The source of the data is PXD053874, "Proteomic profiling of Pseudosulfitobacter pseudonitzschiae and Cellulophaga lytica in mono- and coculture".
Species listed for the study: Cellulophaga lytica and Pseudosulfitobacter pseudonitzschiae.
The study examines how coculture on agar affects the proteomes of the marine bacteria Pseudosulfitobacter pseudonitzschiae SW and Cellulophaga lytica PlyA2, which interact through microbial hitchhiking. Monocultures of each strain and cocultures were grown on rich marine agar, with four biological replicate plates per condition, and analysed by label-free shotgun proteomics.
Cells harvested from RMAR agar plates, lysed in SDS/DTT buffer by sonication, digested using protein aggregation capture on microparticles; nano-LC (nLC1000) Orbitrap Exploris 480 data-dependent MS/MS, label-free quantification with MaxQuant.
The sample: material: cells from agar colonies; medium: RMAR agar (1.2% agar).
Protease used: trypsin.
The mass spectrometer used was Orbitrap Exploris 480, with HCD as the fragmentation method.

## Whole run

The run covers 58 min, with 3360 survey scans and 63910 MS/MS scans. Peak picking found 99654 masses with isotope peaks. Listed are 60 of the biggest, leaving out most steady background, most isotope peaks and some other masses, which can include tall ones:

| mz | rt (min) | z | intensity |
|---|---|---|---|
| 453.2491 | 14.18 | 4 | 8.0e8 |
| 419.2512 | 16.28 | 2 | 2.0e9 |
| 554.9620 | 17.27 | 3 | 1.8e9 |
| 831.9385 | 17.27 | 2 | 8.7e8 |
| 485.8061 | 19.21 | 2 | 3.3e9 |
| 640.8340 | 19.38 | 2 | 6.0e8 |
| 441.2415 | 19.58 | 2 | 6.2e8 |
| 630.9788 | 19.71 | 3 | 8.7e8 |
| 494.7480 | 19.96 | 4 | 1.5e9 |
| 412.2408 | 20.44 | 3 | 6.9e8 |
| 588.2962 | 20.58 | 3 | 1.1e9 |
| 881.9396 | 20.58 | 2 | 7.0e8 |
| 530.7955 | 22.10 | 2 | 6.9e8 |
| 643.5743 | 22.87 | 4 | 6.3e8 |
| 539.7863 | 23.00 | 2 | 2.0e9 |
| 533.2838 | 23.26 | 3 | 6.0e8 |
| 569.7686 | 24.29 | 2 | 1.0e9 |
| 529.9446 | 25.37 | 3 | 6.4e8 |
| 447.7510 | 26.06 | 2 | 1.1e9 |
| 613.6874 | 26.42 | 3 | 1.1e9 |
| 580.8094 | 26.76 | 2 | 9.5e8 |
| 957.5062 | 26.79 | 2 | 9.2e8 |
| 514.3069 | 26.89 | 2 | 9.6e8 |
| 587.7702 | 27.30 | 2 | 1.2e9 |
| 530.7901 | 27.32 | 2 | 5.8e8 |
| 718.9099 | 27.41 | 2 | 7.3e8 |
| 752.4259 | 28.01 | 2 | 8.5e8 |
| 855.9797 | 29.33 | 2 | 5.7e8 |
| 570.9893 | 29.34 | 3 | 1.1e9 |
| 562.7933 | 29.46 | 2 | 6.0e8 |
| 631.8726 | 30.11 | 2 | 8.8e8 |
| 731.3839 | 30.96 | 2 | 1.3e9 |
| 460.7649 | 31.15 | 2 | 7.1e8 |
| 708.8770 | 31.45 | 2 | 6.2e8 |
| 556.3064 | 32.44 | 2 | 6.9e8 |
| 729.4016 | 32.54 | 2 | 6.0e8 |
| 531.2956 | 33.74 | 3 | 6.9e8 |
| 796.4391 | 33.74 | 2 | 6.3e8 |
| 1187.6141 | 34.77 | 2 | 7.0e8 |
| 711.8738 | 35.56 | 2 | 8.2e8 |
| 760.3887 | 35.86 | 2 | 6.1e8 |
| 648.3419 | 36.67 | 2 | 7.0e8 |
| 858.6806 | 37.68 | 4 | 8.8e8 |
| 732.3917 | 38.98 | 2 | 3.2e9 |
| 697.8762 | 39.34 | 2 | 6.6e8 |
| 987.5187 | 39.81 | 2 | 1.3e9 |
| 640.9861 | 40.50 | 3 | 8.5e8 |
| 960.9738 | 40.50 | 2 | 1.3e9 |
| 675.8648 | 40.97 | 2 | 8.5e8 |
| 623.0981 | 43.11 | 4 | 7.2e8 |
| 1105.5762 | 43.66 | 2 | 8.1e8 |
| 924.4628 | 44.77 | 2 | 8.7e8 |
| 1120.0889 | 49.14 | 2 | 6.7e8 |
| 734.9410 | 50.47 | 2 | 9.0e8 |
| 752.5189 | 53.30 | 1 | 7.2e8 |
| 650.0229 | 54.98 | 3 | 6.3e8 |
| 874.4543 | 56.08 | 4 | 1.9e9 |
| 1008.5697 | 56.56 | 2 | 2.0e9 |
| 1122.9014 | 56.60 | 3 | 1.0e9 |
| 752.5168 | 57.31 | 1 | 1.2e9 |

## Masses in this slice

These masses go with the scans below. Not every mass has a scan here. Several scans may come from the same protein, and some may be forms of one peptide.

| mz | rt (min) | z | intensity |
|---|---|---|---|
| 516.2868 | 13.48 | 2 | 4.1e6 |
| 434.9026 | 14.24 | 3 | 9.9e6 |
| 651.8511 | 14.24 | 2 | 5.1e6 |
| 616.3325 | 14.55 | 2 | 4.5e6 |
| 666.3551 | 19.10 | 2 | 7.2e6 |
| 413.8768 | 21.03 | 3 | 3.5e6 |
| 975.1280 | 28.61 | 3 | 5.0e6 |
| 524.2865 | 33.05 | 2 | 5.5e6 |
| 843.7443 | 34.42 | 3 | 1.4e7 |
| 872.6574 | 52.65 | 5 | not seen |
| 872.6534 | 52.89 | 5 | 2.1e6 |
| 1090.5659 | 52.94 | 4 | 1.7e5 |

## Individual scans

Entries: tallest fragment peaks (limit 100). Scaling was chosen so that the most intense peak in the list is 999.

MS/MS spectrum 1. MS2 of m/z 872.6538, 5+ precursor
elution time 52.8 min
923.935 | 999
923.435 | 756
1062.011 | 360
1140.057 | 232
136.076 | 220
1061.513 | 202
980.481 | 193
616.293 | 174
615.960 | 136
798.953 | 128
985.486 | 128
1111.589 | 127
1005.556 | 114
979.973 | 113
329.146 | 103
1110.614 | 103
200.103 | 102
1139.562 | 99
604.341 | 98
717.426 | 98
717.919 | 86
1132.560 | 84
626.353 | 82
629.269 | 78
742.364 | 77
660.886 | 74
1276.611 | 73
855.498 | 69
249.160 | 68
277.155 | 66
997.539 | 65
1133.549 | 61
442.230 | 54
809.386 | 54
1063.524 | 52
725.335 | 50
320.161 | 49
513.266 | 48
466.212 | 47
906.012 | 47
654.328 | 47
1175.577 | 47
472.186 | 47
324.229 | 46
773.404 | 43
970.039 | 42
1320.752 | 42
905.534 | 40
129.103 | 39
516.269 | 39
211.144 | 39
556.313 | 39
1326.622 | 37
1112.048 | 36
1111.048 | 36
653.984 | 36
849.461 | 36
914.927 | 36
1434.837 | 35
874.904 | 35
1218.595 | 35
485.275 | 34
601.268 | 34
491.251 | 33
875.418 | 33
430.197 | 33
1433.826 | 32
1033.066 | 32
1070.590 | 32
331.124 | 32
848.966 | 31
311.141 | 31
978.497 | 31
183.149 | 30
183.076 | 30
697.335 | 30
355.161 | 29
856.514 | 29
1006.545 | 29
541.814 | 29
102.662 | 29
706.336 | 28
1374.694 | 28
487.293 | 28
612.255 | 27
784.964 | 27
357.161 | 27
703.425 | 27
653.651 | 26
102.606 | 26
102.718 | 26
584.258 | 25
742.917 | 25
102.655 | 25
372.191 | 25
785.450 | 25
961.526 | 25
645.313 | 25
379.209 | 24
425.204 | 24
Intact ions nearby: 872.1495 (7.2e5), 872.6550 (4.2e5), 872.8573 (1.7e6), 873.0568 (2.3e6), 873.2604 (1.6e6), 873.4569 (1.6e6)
Ranking: {"AQEIAIENKLPIIYLVDSAGVYLPMQDEIFPDKEHFGR": "99%"}
Ions assigned: 379.209: y3 | 516.269: y4 | 645.313: y5 | 773.404: y6 | 985.486: y8 | 1132.560: y9 | 1374.694: y11 | 809.386: y13²⁺ | 874.904: y14²⁺ | 923.435: y15²⁺ | 615.960: y15³⁺ | 979.973: y16²⁺ | 653.651: y16³⁺ | 1061.513: y17²⁺ | 1111.048: y18²⁺ | 1139.562: y19²⁺ | 1218.595: y21²⁺ | 200.103: b2 | 329.146: b3 | 442.230: b4 | 513.266: b5 | 626.353: b6 | 997.539: b9 | 1110.614: b10 | 604.341: b11²⁺ | 1320.752: b12 | 660.886: b12²⁺ | 1433.826: b13 | 717.426: b13²⁺ | 798.953: b14²⁺ | 855.498: b15²⁺ | 914.927: y15-NH3²⁺ | 183.076: b2-NH3 | 311.141: b3-H2O | 425.204: b4-NH3 | 1033.066: b19-NH3²⁺ | 485.275: a5 | 183.149: LP-CO internal | 211.144: LP internal | 249.160: IY-CO internal | 277.155: IY internal | 320.161: GVY internal | 324.229: LPI internal | 331.124: DSAG internal | 357.161: PMQ internal | 372.191: ENK internal | 472.186: PMQD internal | 487.293: PIIY internal | 491.251: YLVD internal | 136.076: Y immonium | 616.293: y15³⁺ iso1 | 653.984: y16³⁺ iso1 | 923.935: y15²⁺ iso1 | 980.481: y16²⁺ iso1 | 1062.011: y17²⁺ iso1 | 1140.057: y19²⁺ iso1 | 1434.837: b13 iso1

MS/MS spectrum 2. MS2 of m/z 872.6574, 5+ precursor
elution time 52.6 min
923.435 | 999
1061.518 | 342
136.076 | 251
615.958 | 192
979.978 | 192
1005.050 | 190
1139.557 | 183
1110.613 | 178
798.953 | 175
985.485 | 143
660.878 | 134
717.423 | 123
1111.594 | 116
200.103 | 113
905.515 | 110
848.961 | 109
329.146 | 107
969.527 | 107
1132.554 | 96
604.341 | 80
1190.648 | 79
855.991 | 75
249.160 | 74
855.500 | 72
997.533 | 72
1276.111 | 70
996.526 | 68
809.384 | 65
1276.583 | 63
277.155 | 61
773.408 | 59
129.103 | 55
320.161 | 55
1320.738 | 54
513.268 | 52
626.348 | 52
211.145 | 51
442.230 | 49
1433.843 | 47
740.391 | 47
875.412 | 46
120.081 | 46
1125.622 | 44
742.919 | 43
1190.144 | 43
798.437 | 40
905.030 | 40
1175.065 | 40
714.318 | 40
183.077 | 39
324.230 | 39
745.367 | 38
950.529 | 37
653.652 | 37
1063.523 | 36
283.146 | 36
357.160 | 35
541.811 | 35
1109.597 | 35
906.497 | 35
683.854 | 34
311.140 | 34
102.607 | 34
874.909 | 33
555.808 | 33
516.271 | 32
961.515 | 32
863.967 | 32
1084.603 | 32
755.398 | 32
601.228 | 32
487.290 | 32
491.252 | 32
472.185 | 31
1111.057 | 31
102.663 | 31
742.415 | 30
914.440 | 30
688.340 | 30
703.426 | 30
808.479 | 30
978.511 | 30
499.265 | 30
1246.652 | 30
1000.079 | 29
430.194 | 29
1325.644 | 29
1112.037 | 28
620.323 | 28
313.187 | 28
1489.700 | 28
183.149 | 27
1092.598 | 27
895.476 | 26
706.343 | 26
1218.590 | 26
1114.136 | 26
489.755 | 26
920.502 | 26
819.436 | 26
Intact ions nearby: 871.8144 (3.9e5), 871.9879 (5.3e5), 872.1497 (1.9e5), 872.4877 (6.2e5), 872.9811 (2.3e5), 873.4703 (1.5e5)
Same precursor as scan 1 and at about the same time. Recurring here: that scan's y15²⁺, y15³⁺, y16²⁺, y16³⁺, y17²⁺, y18²⁺, y19²⁺ and y21²⁺.
Ranking: {"AQEIAIENKLPIIYLVDSAGVYLPMQDEIFPDKEHFGR": "99%"}
Ions assigned: 516.271: y4 | 773.408: y6 | 985.485: y8 | 1132.554: y9 | 1489.700: y12 | 745.367: y12²⁺ | 809.384: y13²⁺ | 874.909: y14²⁺ | 923.435: y15²⁺ | 615.958: y15³⁺ | 979.978: y16²⁺ | 653.652: y16³⁺ | 1061.518: y17²⁺ | 1111.057: y18²⁺ | 1139.557: y19²⁺ | 1175.065: y20²⁺ | 1218.590: y21²⁺ | 1276.111: y22²⁺ | 1325.644: y23²⁺ | 200.103: b2 | 329.146: b3 | 442.230: b4 | 513.268: b5 | 626.348: b6 | 755.398: b7 | 997.533: b9 | 499.265: b9²⁺ | 1110.613: b10 | 555.808: b10²⁺ | 604.341: b11²⁺ | 1320.738: b12 | 660.878: b12²⁺ | 1433.843: b13 | 717.423: b13²⁺ | 798.953: b14²⁺ | 855.500: b15²⁺ | 905.030: b16²⁺ | 914.440: y15-H2O²⁺ | 183.077: b2-NH3 | 311.140: b3-H2O | 1092.598: b10-H2O | 1190.648: b11-NH3 | 183.149: LP-CO internal | 211.145: LP internal | 249.160: IY-CO internal | 277.155: IY internal | 320.161: GVY internal | 324.230: LPI internal | 357.160: PMQ internal | 472.185: PMQD internal | 487.290: PIIY internal | 491.252: YLVD internal | 601.228: PMQDE internal | 714.318: PMQDEI internal | 120.081: F immonium | 136.076: Y immonium | 875.412: y14²⁺ iso1

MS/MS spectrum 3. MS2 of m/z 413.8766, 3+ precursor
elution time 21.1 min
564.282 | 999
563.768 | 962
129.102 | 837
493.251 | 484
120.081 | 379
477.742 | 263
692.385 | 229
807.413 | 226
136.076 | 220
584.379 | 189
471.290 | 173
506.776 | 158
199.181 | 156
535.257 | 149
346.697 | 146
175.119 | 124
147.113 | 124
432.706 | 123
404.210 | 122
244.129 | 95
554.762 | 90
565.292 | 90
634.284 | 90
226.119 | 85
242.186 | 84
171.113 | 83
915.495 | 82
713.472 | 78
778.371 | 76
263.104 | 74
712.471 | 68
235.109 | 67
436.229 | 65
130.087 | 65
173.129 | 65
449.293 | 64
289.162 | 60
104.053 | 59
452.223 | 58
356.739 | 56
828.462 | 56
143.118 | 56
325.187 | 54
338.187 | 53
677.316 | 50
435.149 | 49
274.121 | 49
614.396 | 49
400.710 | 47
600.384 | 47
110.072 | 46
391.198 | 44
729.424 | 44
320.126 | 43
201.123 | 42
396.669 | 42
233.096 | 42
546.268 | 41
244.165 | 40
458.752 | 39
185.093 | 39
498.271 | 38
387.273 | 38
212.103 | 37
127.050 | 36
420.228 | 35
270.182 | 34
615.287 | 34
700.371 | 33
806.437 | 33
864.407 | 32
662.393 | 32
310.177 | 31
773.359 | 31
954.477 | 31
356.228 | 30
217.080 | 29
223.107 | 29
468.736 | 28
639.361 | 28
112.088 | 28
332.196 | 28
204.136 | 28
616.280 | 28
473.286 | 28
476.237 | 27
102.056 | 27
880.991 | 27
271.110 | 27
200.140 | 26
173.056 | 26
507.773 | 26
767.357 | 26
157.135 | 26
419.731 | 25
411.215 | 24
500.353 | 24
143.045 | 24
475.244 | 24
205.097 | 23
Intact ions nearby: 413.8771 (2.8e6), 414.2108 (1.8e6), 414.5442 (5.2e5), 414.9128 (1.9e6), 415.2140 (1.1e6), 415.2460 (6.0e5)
Ranking: {"IGDFDKAGFNR": "99%"}
Ions assigned: 175.119: y1 | 289.162: y2 | 436.229: y3 | 493.251: y4 | 564.282: y5 | 692.385: y6 | 346.697: y6²⁺ | 807.413: y7 | 404.210: y7²⁺ | 954.477: y8 | 477.742: y8²⁺ | 535.257: y9²⁺ | 563.768: y10²⁺ | 171.113: b2 | 476.237: b9²⁺ | 475.244: y4-H2O | 338.187: y6-NH3²⁺ | 468.736: y8-H2O²⁺ | 554.762: y10-H2O²⁺ | 143.118: a2 | 173.056: GD internal | 200.140: KA internal | 205.097: GF internal | 235.109: DF-CO internal | 244.129: DK internal | 263.104: DF internal | 320.126: GDF internal | 391.198: FDK internal | 435.149: GDFD internal | 112.088: R-NH3 immonium | 120.081: F immonium

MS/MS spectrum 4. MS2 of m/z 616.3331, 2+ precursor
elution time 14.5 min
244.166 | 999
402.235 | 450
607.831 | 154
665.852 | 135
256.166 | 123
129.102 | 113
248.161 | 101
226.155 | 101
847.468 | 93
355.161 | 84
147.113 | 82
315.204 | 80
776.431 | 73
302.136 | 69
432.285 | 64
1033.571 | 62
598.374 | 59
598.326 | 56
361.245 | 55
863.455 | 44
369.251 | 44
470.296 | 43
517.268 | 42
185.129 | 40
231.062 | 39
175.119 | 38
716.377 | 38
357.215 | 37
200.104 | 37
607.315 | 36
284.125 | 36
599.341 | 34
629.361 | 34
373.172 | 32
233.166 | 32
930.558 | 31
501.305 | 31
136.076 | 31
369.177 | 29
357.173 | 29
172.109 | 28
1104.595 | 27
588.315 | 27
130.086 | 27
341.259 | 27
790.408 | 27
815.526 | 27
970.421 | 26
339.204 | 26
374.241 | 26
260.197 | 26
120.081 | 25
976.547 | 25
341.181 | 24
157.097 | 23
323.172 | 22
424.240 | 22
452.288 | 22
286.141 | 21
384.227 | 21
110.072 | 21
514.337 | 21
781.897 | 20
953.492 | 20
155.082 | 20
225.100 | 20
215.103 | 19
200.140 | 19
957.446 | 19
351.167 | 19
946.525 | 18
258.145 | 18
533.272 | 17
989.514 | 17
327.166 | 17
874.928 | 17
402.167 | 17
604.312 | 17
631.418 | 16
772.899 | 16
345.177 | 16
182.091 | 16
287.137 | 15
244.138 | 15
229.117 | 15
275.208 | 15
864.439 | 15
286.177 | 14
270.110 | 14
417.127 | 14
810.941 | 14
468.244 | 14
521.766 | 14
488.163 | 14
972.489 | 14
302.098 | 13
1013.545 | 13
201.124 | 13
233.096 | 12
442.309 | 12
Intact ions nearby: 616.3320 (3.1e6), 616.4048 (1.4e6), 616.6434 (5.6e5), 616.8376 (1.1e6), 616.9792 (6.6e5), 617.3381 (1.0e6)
Ranking: {"DDADALDKIKK": "90%"}
Ions assigned: 147.113: y1 | 275.208: y2 | 631.418: y5 | 815.526: y7 | 930.558: y8 | 501.305: y9²⁺ | 231.062: b2 | 302.098: b3 | 417.127: b4 | 488.163: b5 | 957.446: b9 | 129.102: y1-H2O | 130.086: y1-NH3 | 607.315: parent-H2O²⁺
Likely co-fragmented peptide: QASVAFDAKAPK (2+), giving 200.104: b2 | 244.166: y2 | 287.137: b3 | 315.204: y3 | 514.337: y5 | 604.312: b6 | 629.361: y6 | 776.431: y7 | 847.468: y8 | 1033.571: y10

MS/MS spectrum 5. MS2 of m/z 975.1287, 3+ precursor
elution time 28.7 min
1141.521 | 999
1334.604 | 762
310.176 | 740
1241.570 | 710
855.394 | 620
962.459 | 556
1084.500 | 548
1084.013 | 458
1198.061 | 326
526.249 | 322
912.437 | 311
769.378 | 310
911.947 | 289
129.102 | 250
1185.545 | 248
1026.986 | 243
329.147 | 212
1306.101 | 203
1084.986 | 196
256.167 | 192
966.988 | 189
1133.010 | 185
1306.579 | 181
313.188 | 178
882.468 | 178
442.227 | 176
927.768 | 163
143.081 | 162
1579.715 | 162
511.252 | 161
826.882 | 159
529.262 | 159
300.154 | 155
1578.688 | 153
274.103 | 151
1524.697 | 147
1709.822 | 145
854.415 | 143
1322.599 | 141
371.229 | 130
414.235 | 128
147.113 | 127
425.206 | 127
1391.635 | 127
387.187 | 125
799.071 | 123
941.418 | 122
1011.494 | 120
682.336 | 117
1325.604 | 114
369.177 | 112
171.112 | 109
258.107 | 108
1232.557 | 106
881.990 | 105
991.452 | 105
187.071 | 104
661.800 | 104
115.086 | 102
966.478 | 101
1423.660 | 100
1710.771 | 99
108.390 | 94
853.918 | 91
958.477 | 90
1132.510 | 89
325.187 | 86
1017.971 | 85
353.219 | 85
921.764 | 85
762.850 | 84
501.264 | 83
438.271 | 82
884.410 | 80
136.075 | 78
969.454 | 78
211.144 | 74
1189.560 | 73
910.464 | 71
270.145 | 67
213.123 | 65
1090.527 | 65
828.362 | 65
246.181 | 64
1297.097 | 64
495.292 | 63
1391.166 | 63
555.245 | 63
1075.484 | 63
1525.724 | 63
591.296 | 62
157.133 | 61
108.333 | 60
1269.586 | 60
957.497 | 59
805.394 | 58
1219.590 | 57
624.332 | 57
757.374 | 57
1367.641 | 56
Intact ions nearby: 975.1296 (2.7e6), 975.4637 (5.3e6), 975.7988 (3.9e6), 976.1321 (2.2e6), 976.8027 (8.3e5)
Ranking: {"AAIGESIDNETLGGATTHC[+71.0371]EISGVTDYK": "90%"}
Ions assigned: 147.113: y1 | 310.176: y2 | 425.206: y3 | 526.249: y4 | 682.336: y6 | 769.378: y7 | 882.468: y8 | 1011.494: y9 | 1185.545: y10 | 1322.599: y11 | 661.800: y11²⁺ | 1423.660: y12 | 1524.697: y13 | 762.850: y13²⁺ | 826.882: y15²⁺ | 855.394: y16²⁺ | 911.947: y17²⁺ | 962.459: y18²⁺ | 1026.986: y19²⁺ | 1084.013: y20²⁺ | 1141.521: y21²⁺ | 1198.061: y22²⁺ | 1241.570: y23²⁺ | 1306.101: y24²⁺ | 1334.604: y25²⁺ | 1391.166: y26²⁺ | 927.768: y26³⁺ | 143.081: b2 | 256.167: b3 | 313.188: b4 | 442.227: b5 | 529.262: b6 | 757.374: b8 | 129.102: y1-H2O | 1578.688: y14-NH3 | 1017.971: y19-H2O²⁺ | 1075.484: y20-NH3²⁺ | 1132.510: y21-H2O²⁺ | 1133.010: y21-NH3²⁺ | 1189.560: y22-NH3²⁺ | 1232.557: y23-H2O²⁺ | 1297.097: y24-H2O²⁺ | 1325.604: y25-H2O²⁺ | 511.252: b6-H2O | 624.332: b7-H2O | 1084.500: b11-NH3 | 115.086: a2 | 414.235: a5 | 501.264: a6 | 969.454: parent-NH3³⁺ | 171.112: IG internal | 187.071: GE internal | 274.103: GES internal | 300.154: IGE internal | 387.187: IGES internal | 136.075: Y immonium

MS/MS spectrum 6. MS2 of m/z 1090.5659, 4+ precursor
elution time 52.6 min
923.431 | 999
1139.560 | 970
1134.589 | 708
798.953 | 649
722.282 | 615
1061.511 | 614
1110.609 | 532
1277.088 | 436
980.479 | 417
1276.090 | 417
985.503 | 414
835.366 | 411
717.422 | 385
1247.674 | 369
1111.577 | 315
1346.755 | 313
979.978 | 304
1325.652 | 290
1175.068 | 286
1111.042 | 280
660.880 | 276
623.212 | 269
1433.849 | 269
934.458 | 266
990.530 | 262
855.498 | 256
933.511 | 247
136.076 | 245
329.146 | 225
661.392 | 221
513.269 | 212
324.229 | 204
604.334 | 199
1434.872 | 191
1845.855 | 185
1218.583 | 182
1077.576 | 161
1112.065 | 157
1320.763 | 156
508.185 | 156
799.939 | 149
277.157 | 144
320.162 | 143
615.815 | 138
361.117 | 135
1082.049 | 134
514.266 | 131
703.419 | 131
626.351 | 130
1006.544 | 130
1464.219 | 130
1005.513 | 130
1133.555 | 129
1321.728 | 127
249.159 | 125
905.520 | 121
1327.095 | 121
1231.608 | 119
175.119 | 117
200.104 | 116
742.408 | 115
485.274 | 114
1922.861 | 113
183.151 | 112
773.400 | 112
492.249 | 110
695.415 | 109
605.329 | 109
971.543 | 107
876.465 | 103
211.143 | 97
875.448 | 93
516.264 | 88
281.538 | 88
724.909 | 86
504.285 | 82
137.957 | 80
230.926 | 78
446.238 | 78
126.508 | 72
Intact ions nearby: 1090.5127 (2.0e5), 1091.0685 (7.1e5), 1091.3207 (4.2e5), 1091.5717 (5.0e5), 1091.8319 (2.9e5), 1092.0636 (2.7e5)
The same neutral mass as scan 1, in a different charge state and at about the same time. Shared peaks include scan 1's y6, y8, y15²⁺, y16²⁺, y17²⁺, y18²⁺, y19²⁺ and y21²⁺.
Ranking: {"AQEIAIENKLPIIYLVDSAGVYLPMQDEIFPDKEHFGR": "99%"}
Ions assigned: 175.119: y1 | 516.264: y4 | 773.400: y6 | 985.503: y8 | 1845.855: y15 | 923.431: y15²⁺ | 979.978: y16²⁺ | 1061.511: y17²⁺ | 1111.042: y18²⁺ | 1139.560: y19²⁺ | 1175.068: y20²⁺ | 1218.583: y21²⁺ | 1276.090: y22²⁺ | 1325.652: y23²⁺ | 200.104: b2 | 329.146: b3 | 513.269: b5 | 626.351: b6 | 1110.609: b10 | 604.334: b11²⁺ | 1320.763: b12 | 660.880: b12²⁺ | 1433.849: b13 | 717.422: b13²⁺ | 798.953: b14²⁺ | 855.498: b15²⁺ | 485.274: a5 | 183.151: LP-CO internal | 211.143: LP internal | 249.159: IY-CO internal | 277.157: IY internal | 320.162: GVY internal | 324.229: LPI internal | 136.076: Y immonium | 980.479: y16²⁺ iso1

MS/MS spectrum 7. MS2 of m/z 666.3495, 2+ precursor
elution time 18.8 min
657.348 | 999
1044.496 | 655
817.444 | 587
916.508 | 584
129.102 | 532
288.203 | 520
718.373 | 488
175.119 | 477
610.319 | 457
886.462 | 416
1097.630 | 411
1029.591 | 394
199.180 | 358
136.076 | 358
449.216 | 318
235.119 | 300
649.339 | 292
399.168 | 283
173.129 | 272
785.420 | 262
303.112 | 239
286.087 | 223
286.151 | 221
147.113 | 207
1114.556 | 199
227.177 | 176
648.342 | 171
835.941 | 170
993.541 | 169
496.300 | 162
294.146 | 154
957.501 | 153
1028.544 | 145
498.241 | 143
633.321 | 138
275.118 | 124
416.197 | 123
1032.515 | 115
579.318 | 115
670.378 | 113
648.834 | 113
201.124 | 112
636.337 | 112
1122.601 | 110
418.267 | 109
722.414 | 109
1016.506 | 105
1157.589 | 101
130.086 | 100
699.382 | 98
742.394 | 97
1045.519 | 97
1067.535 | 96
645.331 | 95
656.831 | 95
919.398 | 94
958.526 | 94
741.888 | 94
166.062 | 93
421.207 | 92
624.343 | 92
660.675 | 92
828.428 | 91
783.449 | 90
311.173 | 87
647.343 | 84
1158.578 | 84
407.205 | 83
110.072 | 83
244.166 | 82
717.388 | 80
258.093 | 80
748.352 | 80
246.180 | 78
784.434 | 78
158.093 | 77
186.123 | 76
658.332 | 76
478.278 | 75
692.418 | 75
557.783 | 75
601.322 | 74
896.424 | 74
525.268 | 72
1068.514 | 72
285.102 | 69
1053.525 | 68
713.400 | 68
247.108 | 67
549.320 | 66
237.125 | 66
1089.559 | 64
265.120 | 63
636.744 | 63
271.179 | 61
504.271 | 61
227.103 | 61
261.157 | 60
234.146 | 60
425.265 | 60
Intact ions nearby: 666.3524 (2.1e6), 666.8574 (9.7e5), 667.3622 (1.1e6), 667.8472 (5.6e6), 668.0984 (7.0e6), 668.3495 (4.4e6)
Ranking: {"QC[+71.0371]IVVANDATVK": "90%"}
Ions assigned: 147.113: y1 | 246.180: y2 | 418.267: y4 | 647.343: y6 | 718.373: y7 | 817.444: y8 | 916.508: y9 | 1029.591: y10 | 303.112: b2 | 416.197: b3 | 129.102: y1-H2O | 130.086: y1-NH3 | 285.102: b2-H2O | 286.087: b2-NH3 | 399.168: b3-NH3 | 498.241: b4-NH3 | 896.424: b8-H2O | 1068.514: b10-H2O | 275.118: a2 | 657.348: parent-H2O²⁺

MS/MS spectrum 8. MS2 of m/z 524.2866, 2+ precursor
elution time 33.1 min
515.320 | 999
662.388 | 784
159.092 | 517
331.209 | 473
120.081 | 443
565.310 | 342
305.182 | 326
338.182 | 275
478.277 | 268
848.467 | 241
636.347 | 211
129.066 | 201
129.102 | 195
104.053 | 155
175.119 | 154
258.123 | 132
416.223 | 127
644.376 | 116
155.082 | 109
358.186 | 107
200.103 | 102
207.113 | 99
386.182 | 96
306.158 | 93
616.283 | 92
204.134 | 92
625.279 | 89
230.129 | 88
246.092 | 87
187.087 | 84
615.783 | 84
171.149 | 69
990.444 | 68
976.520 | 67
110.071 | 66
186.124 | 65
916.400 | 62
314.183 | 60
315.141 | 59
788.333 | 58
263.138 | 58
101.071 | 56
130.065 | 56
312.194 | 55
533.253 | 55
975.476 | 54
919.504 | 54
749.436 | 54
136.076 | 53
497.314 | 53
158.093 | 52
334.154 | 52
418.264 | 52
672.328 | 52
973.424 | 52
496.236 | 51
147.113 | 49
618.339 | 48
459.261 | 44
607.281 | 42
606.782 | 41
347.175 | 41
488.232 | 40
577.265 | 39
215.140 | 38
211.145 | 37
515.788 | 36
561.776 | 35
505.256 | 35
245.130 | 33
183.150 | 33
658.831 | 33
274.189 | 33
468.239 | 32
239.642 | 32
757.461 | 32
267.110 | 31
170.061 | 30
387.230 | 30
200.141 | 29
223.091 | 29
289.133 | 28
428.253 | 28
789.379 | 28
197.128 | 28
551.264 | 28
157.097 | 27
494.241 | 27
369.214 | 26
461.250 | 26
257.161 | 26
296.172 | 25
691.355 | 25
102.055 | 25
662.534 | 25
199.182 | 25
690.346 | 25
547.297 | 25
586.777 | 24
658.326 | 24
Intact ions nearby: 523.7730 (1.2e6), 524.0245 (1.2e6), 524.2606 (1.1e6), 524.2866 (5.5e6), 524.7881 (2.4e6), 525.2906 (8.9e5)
Ranking: {"AGAWFPITGK": "99%"}
Ions assigned: 147.113: y1 | 204.134: y2 | 305.182: y3 | 418.264: y4 | 515.320: y5 | 662.388: y6 | 848.467: y7 | 919.504: y8 | 976.520: y9 | 129.066: b2 | 200.103: b3 | 386.182: b4 | 533.253: b5 | 129.102: y1-H2O | 186.124: y2-H2O | 497.314: y5-H2O | 644.376: y6-H2O | 416.223: y7-NH3²⁺ | 101.071: a2 | 358.186: a4 | 505.256: a5 | 183.150: PI-CO internal | 197.128: IT-H2O internal | 211.145: PI internal | 215.140: IT internal | 230.129: AW-CO internal | 245.130: FP internal | 258.123: AW internal | 306.158: WF-CO internal | 312.194: PIT internal | 334.154: WF internal | 369.214: PITG internal | 459.261: FPIT internal | 120.081: F immonium | 159.092: W immonium
Likely co-fragmented peptide: MNLHEYQGKEILASFGVR (4+), giving 175.119: y1 | 246.092: b2 | 274.189: y2 | 331.209: y3 | 478.277: y4 | 496.236: b4 | 565.310: y5 | 625.279: b5 | 636.347: y6 | 749.436: y7 | 916.400: b7 | 973.424: b8

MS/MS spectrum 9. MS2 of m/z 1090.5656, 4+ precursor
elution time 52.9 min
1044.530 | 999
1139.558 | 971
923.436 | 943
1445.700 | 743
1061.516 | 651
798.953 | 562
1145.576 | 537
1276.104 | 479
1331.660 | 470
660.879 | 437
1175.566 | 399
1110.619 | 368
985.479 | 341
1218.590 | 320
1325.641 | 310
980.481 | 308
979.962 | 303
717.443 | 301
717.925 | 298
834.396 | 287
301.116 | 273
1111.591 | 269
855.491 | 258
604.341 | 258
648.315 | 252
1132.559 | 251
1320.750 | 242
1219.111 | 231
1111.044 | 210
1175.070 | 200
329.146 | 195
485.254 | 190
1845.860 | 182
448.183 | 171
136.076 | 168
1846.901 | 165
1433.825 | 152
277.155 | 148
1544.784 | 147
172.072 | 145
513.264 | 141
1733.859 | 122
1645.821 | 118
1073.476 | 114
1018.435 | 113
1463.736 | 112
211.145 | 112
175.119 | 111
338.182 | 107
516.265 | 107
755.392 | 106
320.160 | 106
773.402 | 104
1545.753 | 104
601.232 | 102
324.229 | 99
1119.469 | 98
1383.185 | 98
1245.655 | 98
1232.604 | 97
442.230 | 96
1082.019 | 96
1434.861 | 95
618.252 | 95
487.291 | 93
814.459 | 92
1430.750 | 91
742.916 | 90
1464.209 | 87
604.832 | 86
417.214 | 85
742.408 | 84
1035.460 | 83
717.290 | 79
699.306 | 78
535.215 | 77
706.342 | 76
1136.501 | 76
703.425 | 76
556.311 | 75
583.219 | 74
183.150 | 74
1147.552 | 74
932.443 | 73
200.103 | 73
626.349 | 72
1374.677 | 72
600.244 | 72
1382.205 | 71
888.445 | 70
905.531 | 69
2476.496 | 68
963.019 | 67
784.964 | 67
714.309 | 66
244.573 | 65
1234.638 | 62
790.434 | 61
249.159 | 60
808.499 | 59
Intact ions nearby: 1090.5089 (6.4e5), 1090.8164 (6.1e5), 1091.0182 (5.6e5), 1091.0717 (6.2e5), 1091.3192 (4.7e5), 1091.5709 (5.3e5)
Same neutral mass as scan 1, at another charge and at about the same time. Recurring here: scan 1's y9, y11, y15²⁺, y16²⁺, y17²⁺, y18²⁺, y19²⁺ and y21²⁺.
Ranking: {"AQEIAIENKLPIIYLVDSAGVYLPMQDEIFPDKEHFGR": "99%"}
Ions assigned: 175.119: y1 | 516.265: y4 | 773.402: y6 | 888.445: y7 | 985.479: y8 | 1132.559: y9 | 1245.655: y10 | 1374.677: y11 | 1845.860: y15 | 923.436: y15²⁺ | 979.962: y16²⁺ | 1061.516: y17²⁺ | 1111.044: y18²⁺ | 1139.558: y19²⁺ | 1175.070: y20²⁺ | 1218.590: y21²⁺ | 1276.104: y22²⁺ | 1325.641: y23²⁺ | 1463.736: y25²⁺ | 200.103: b2 | 329.146: b3 | 442.230: b4 | 513.264: b5 | 626.349: b6 | 755.392: b7 | 1110.619: b10 | 604.341: b11²⁺ | 1320.750: b12 | 660.879: b12²⁺ | 1433.825: b13 | 798.953: b14²⁺ | 855.491: b15²⁺ | 790.434: b14-NH3²⁺ | 183.150: LP-CO internal | 211.145: LP internal | 249.159: IY-CO internal | 277.155: IY internal | 320.160: GVY internal | 324.229: LPI internal | 487.291: PIIY internal | 601.232: PMQDE internal | 714.309: PMQDEI internal | 136.076: Y immonium | 1175.566: y20²⁺ iso1

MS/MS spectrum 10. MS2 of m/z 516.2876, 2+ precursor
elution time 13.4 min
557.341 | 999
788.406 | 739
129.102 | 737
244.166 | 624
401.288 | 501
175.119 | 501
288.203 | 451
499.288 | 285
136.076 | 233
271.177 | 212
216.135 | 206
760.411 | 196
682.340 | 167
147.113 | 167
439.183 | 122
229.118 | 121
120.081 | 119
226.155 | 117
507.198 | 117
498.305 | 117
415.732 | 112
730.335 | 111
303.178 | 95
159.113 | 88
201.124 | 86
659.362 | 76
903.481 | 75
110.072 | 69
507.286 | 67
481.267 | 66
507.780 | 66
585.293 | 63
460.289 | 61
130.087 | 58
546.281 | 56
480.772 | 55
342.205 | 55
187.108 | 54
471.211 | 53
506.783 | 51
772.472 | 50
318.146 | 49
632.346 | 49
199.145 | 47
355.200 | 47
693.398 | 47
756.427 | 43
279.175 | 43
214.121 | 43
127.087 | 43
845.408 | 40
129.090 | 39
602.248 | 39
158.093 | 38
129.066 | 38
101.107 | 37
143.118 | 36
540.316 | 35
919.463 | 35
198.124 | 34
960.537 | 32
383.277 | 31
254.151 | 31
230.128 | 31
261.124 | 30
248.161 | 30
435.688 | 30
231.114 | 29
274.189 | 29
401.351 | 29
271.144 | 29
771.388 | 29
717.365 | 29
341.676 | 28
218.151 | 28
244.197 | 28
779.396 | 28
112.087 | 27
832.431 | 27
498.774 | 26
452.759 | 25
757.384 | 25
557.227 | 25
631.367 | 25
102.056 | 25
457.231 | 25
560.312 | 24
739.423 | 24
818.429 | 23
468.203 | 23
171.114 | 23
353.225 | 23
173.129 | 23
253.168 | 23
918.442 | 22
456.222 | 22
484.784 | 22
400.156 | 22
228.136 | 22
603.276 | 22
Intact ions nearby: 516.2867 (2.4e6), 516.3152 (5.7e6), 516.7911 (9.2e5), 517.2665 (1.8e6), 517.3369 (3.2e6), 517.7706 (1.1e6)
Ranking: {"AGFNRIEPK": "95%"}
Ions assigned: 147.113: y1 | 244.166: y2 | 756.427: y6 | 960.537: y8 | 480.772: y8²⁺ | 129.066: b2 | 546.281: b5 | 659.362: b6 | 788.406: b7 | 129.102: y1-H2O | 130.087: y1-NH3 | 226.155: y2-H2O | 355.200: y3-H2O | 771.388: b7-NH3 | 631.367: a6 | 760.411: a7 | 507.286: parent-H2O²⁺ | 507.780: parent-NH3²⁺ | 101.107: K immonium | 102.056: E immonium | 112.087: R-NH3 immonium | 120.081: F immonium

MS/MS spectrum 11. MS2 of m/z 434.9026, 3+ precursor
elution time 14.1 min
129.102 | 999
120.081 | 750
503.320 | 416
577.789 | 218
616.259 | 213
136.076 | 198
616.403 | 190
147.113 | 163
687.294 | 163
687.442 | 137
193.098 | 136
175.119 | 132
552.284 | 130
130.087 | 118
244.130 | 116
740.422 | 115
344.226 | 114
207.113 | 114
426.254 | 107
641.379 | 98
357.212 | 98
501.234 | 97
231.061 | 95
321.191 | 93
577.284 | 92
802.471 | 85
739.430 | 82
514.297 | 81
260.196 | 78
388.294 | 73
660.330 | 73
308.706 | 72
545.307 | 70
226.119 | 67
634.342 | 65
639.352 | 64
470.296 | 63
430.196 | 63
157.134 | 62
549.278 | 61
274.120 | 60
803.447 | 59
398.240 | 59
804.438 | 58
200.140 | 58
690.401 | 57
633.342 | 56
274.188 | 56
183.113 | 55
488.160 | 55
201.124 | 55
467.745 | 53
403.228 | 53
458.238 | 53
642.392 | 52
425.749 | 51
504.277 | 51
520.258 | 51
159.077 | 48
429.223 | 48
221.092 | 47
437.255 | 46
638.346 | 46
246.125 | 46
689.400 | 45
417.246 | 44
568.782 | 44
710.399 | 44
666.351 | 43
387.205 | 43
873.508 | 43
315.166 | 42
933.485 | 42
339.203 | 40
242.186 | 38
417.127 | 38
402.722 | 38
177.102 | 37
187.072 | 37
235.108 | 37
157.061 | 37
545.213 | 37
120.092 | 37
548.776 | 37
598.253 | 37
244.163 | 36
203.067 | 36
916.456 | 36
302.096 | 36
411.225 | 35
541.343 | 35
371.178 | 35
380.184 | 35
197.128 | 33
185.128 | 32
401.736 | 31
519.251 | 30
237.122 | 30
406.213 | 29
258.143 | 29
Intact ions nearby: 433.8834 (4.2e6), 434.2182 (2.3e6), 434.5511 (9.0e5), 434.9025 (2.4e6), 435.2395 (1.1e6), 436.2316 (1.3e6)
Ranking: {"AKDDADALDKIK": "99%"}
Ions assigned: 147.113: y1 | 260.196: y2 | 388.294: y3 | 503.320: y4 | 616.403: y5 | 308.706: y5²⁺ | 687.442: y6 | 344.226: y6²⁺ | 802.471: y7 | 401.736: y7²⁺ | 873.508: y8 | 437.255: y8²⁺ | 552.284: y10²⁺ | 411.225: y11³⁺ | 200.140: b2 | 315.166: b3 | 430.196: b4 | 501.234: b5 | 616.259: b6 | 687.294: b7 | 129.102: y1-H2O | 130.087: y1-NH3 | 242.186: y2-H2O | 183.113: b2-NH3 | 598.253: b6-H2O | 429.223: parent-NH3³⁺ | 302.096: DDA internal | 357.212: LDK internal | 417.127: DDAD internal | 470.296: LDKI internal

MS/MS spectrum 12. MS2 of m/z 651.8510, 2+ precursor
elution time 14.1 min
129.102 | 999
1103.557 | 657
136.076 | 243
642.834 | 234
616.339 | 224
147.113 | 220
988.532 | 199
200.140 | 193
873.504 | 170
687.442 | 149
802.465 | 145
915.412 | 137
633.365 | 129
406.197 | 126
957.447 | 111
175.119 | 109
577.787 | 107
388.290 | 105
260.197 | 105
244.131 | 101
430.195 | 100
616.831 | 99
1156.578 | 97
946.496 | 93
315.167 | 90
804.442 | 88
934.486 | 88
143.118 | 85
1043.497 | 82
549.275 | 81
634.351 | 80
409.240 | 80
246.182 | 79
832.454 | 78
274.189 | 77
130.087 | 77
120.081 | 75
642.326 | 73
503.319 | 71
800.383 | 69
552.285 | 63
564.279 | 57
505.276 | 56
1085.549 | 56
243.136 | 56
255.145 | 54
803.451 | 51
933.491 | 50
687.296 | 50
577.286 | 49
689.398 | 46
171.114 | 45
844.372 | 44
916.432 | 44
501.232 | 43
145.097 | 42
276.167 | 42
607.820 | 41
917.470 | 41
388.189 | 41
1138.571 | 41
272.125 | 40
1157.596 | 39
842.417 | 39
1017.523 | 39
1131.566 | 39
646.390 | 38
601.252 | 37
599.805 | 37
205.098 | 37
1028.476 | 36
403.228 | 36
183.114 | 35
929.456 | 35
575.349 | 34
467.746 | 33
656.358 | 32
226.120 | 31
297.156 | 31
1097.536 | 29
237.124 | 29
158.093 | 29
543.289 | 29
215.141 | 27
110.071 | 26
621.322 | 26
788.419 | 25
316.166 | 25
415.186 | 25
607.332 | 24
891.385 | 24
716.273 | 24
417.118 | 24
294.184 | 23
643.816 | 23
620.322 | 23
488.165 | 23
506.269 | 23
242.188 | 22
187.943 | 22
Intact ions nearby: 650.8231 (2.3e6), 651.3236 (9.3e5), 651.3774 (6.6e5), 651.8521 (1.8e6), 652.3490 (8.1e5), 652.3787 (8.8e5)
The same neutral mass as scan 11, in a different charge state and at about the same time. Shared peaks include scan 11's y1, y2, y3, y4, y6, y7, y8 and y10²⁺.
Ranking: {"AKDDADALDKIK": "99%"}
Ions assigned: 147.113: y1 | 260.197: y2 | 388.290: y3 | 503.319: y4 | 687.442: y6 | 802.465: y7 | 873.504: y8 | 988.532: y9 | 1103.557: y10 | 552.285: y10²⁺ | 200.140: b2 | 315.167: b3 | 430.195: b4 | 501.232: b5 | 687.296: b7 | 800.383: b8 | 915.412: b9 | 1043.497: b10 | 1156.578: b11 | 129.102: y1-H2O | 130.087: y1-NH3 | 242.188: y2-H2O | 1085.549: y10-H2O | 607.332: y11-H2O²⁺ | 607.820: y11-NH3²⁺ | 183.114: b2-NH3 | 297.156: b3-H2O | 1138.571: b11-H2O | 244.131: KD internal | 415.186: DALD internal

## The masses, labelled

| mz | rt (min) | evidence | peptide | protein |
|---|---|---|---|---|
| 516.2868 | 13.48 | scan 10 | AGFNRIEPK | Methylcrotonoyl-CoA carboxylase (F0RAF4) |
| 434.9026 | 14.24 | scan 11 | AKDDADALDKIK | Methylcrotonoyl-CoA carboxylase (F0RAF4) |
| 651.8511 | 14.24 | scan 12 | AKDDADALDKIK | Methylcrotonoyl-CoA carboxylase (F0RAF4) |
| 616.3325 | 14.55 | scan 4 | DDADALDKIKK | Methylcrotonoyl-CoA carboxylase (F0RAF4) |
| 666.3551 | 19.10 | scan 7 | QC[+71.0371]IVVANDATVK | Methylcrotonoyl-CoA carboxylase (F0RAF4) |
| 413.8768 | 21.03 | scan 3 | IGDFDKAGFNR | Methylcrotonoyl-CoA carboxylase (F0RAF4) |
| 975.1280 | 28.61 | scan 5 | AAIGESIDNETLGGATTHC[+71.0371]EISGVTDYK | Methylcrotonoyl-CoA carboxylase (F0RAF4) |
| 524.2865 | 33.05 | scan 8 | AGAWFPITGK | Methylcrotonoyl-CoA carboxylase (F0RAF4) |
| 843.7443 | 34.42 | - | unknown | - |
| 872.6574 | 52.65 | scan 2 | AQEIAIENKLPIIYLVDSAGVYLPMQDEIFPDKEHFGR | Methylcrotonoyl-CoA carboxylase (F0RAF4) |
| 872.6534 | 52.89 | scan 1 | AQEIAIENKLPIIYLVDSAGVYLPMQDEIFPDKEHFGR | Methylcrotonoyl-CoA carboxylase (F0RAF4) |
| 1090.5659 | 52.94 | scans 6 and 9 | AQEIAIENKLPIIYLVDSAGVYLPMQDEIFPDKEHFGR | Methylcrotonoyl-CoA carboxylase (F0RAF4) |

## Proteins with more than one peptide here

- Scans 1, 2, 3, 4, 5, 6, 7, 8, 9, 10, 11 and 12: 8 peptides of Methylcrotonoyl-CoA carboxylase (Celly_2700, F0RAF4). These scans cover residues 94-115, 120-157, 213-253 and 258-272 of its 542 residues.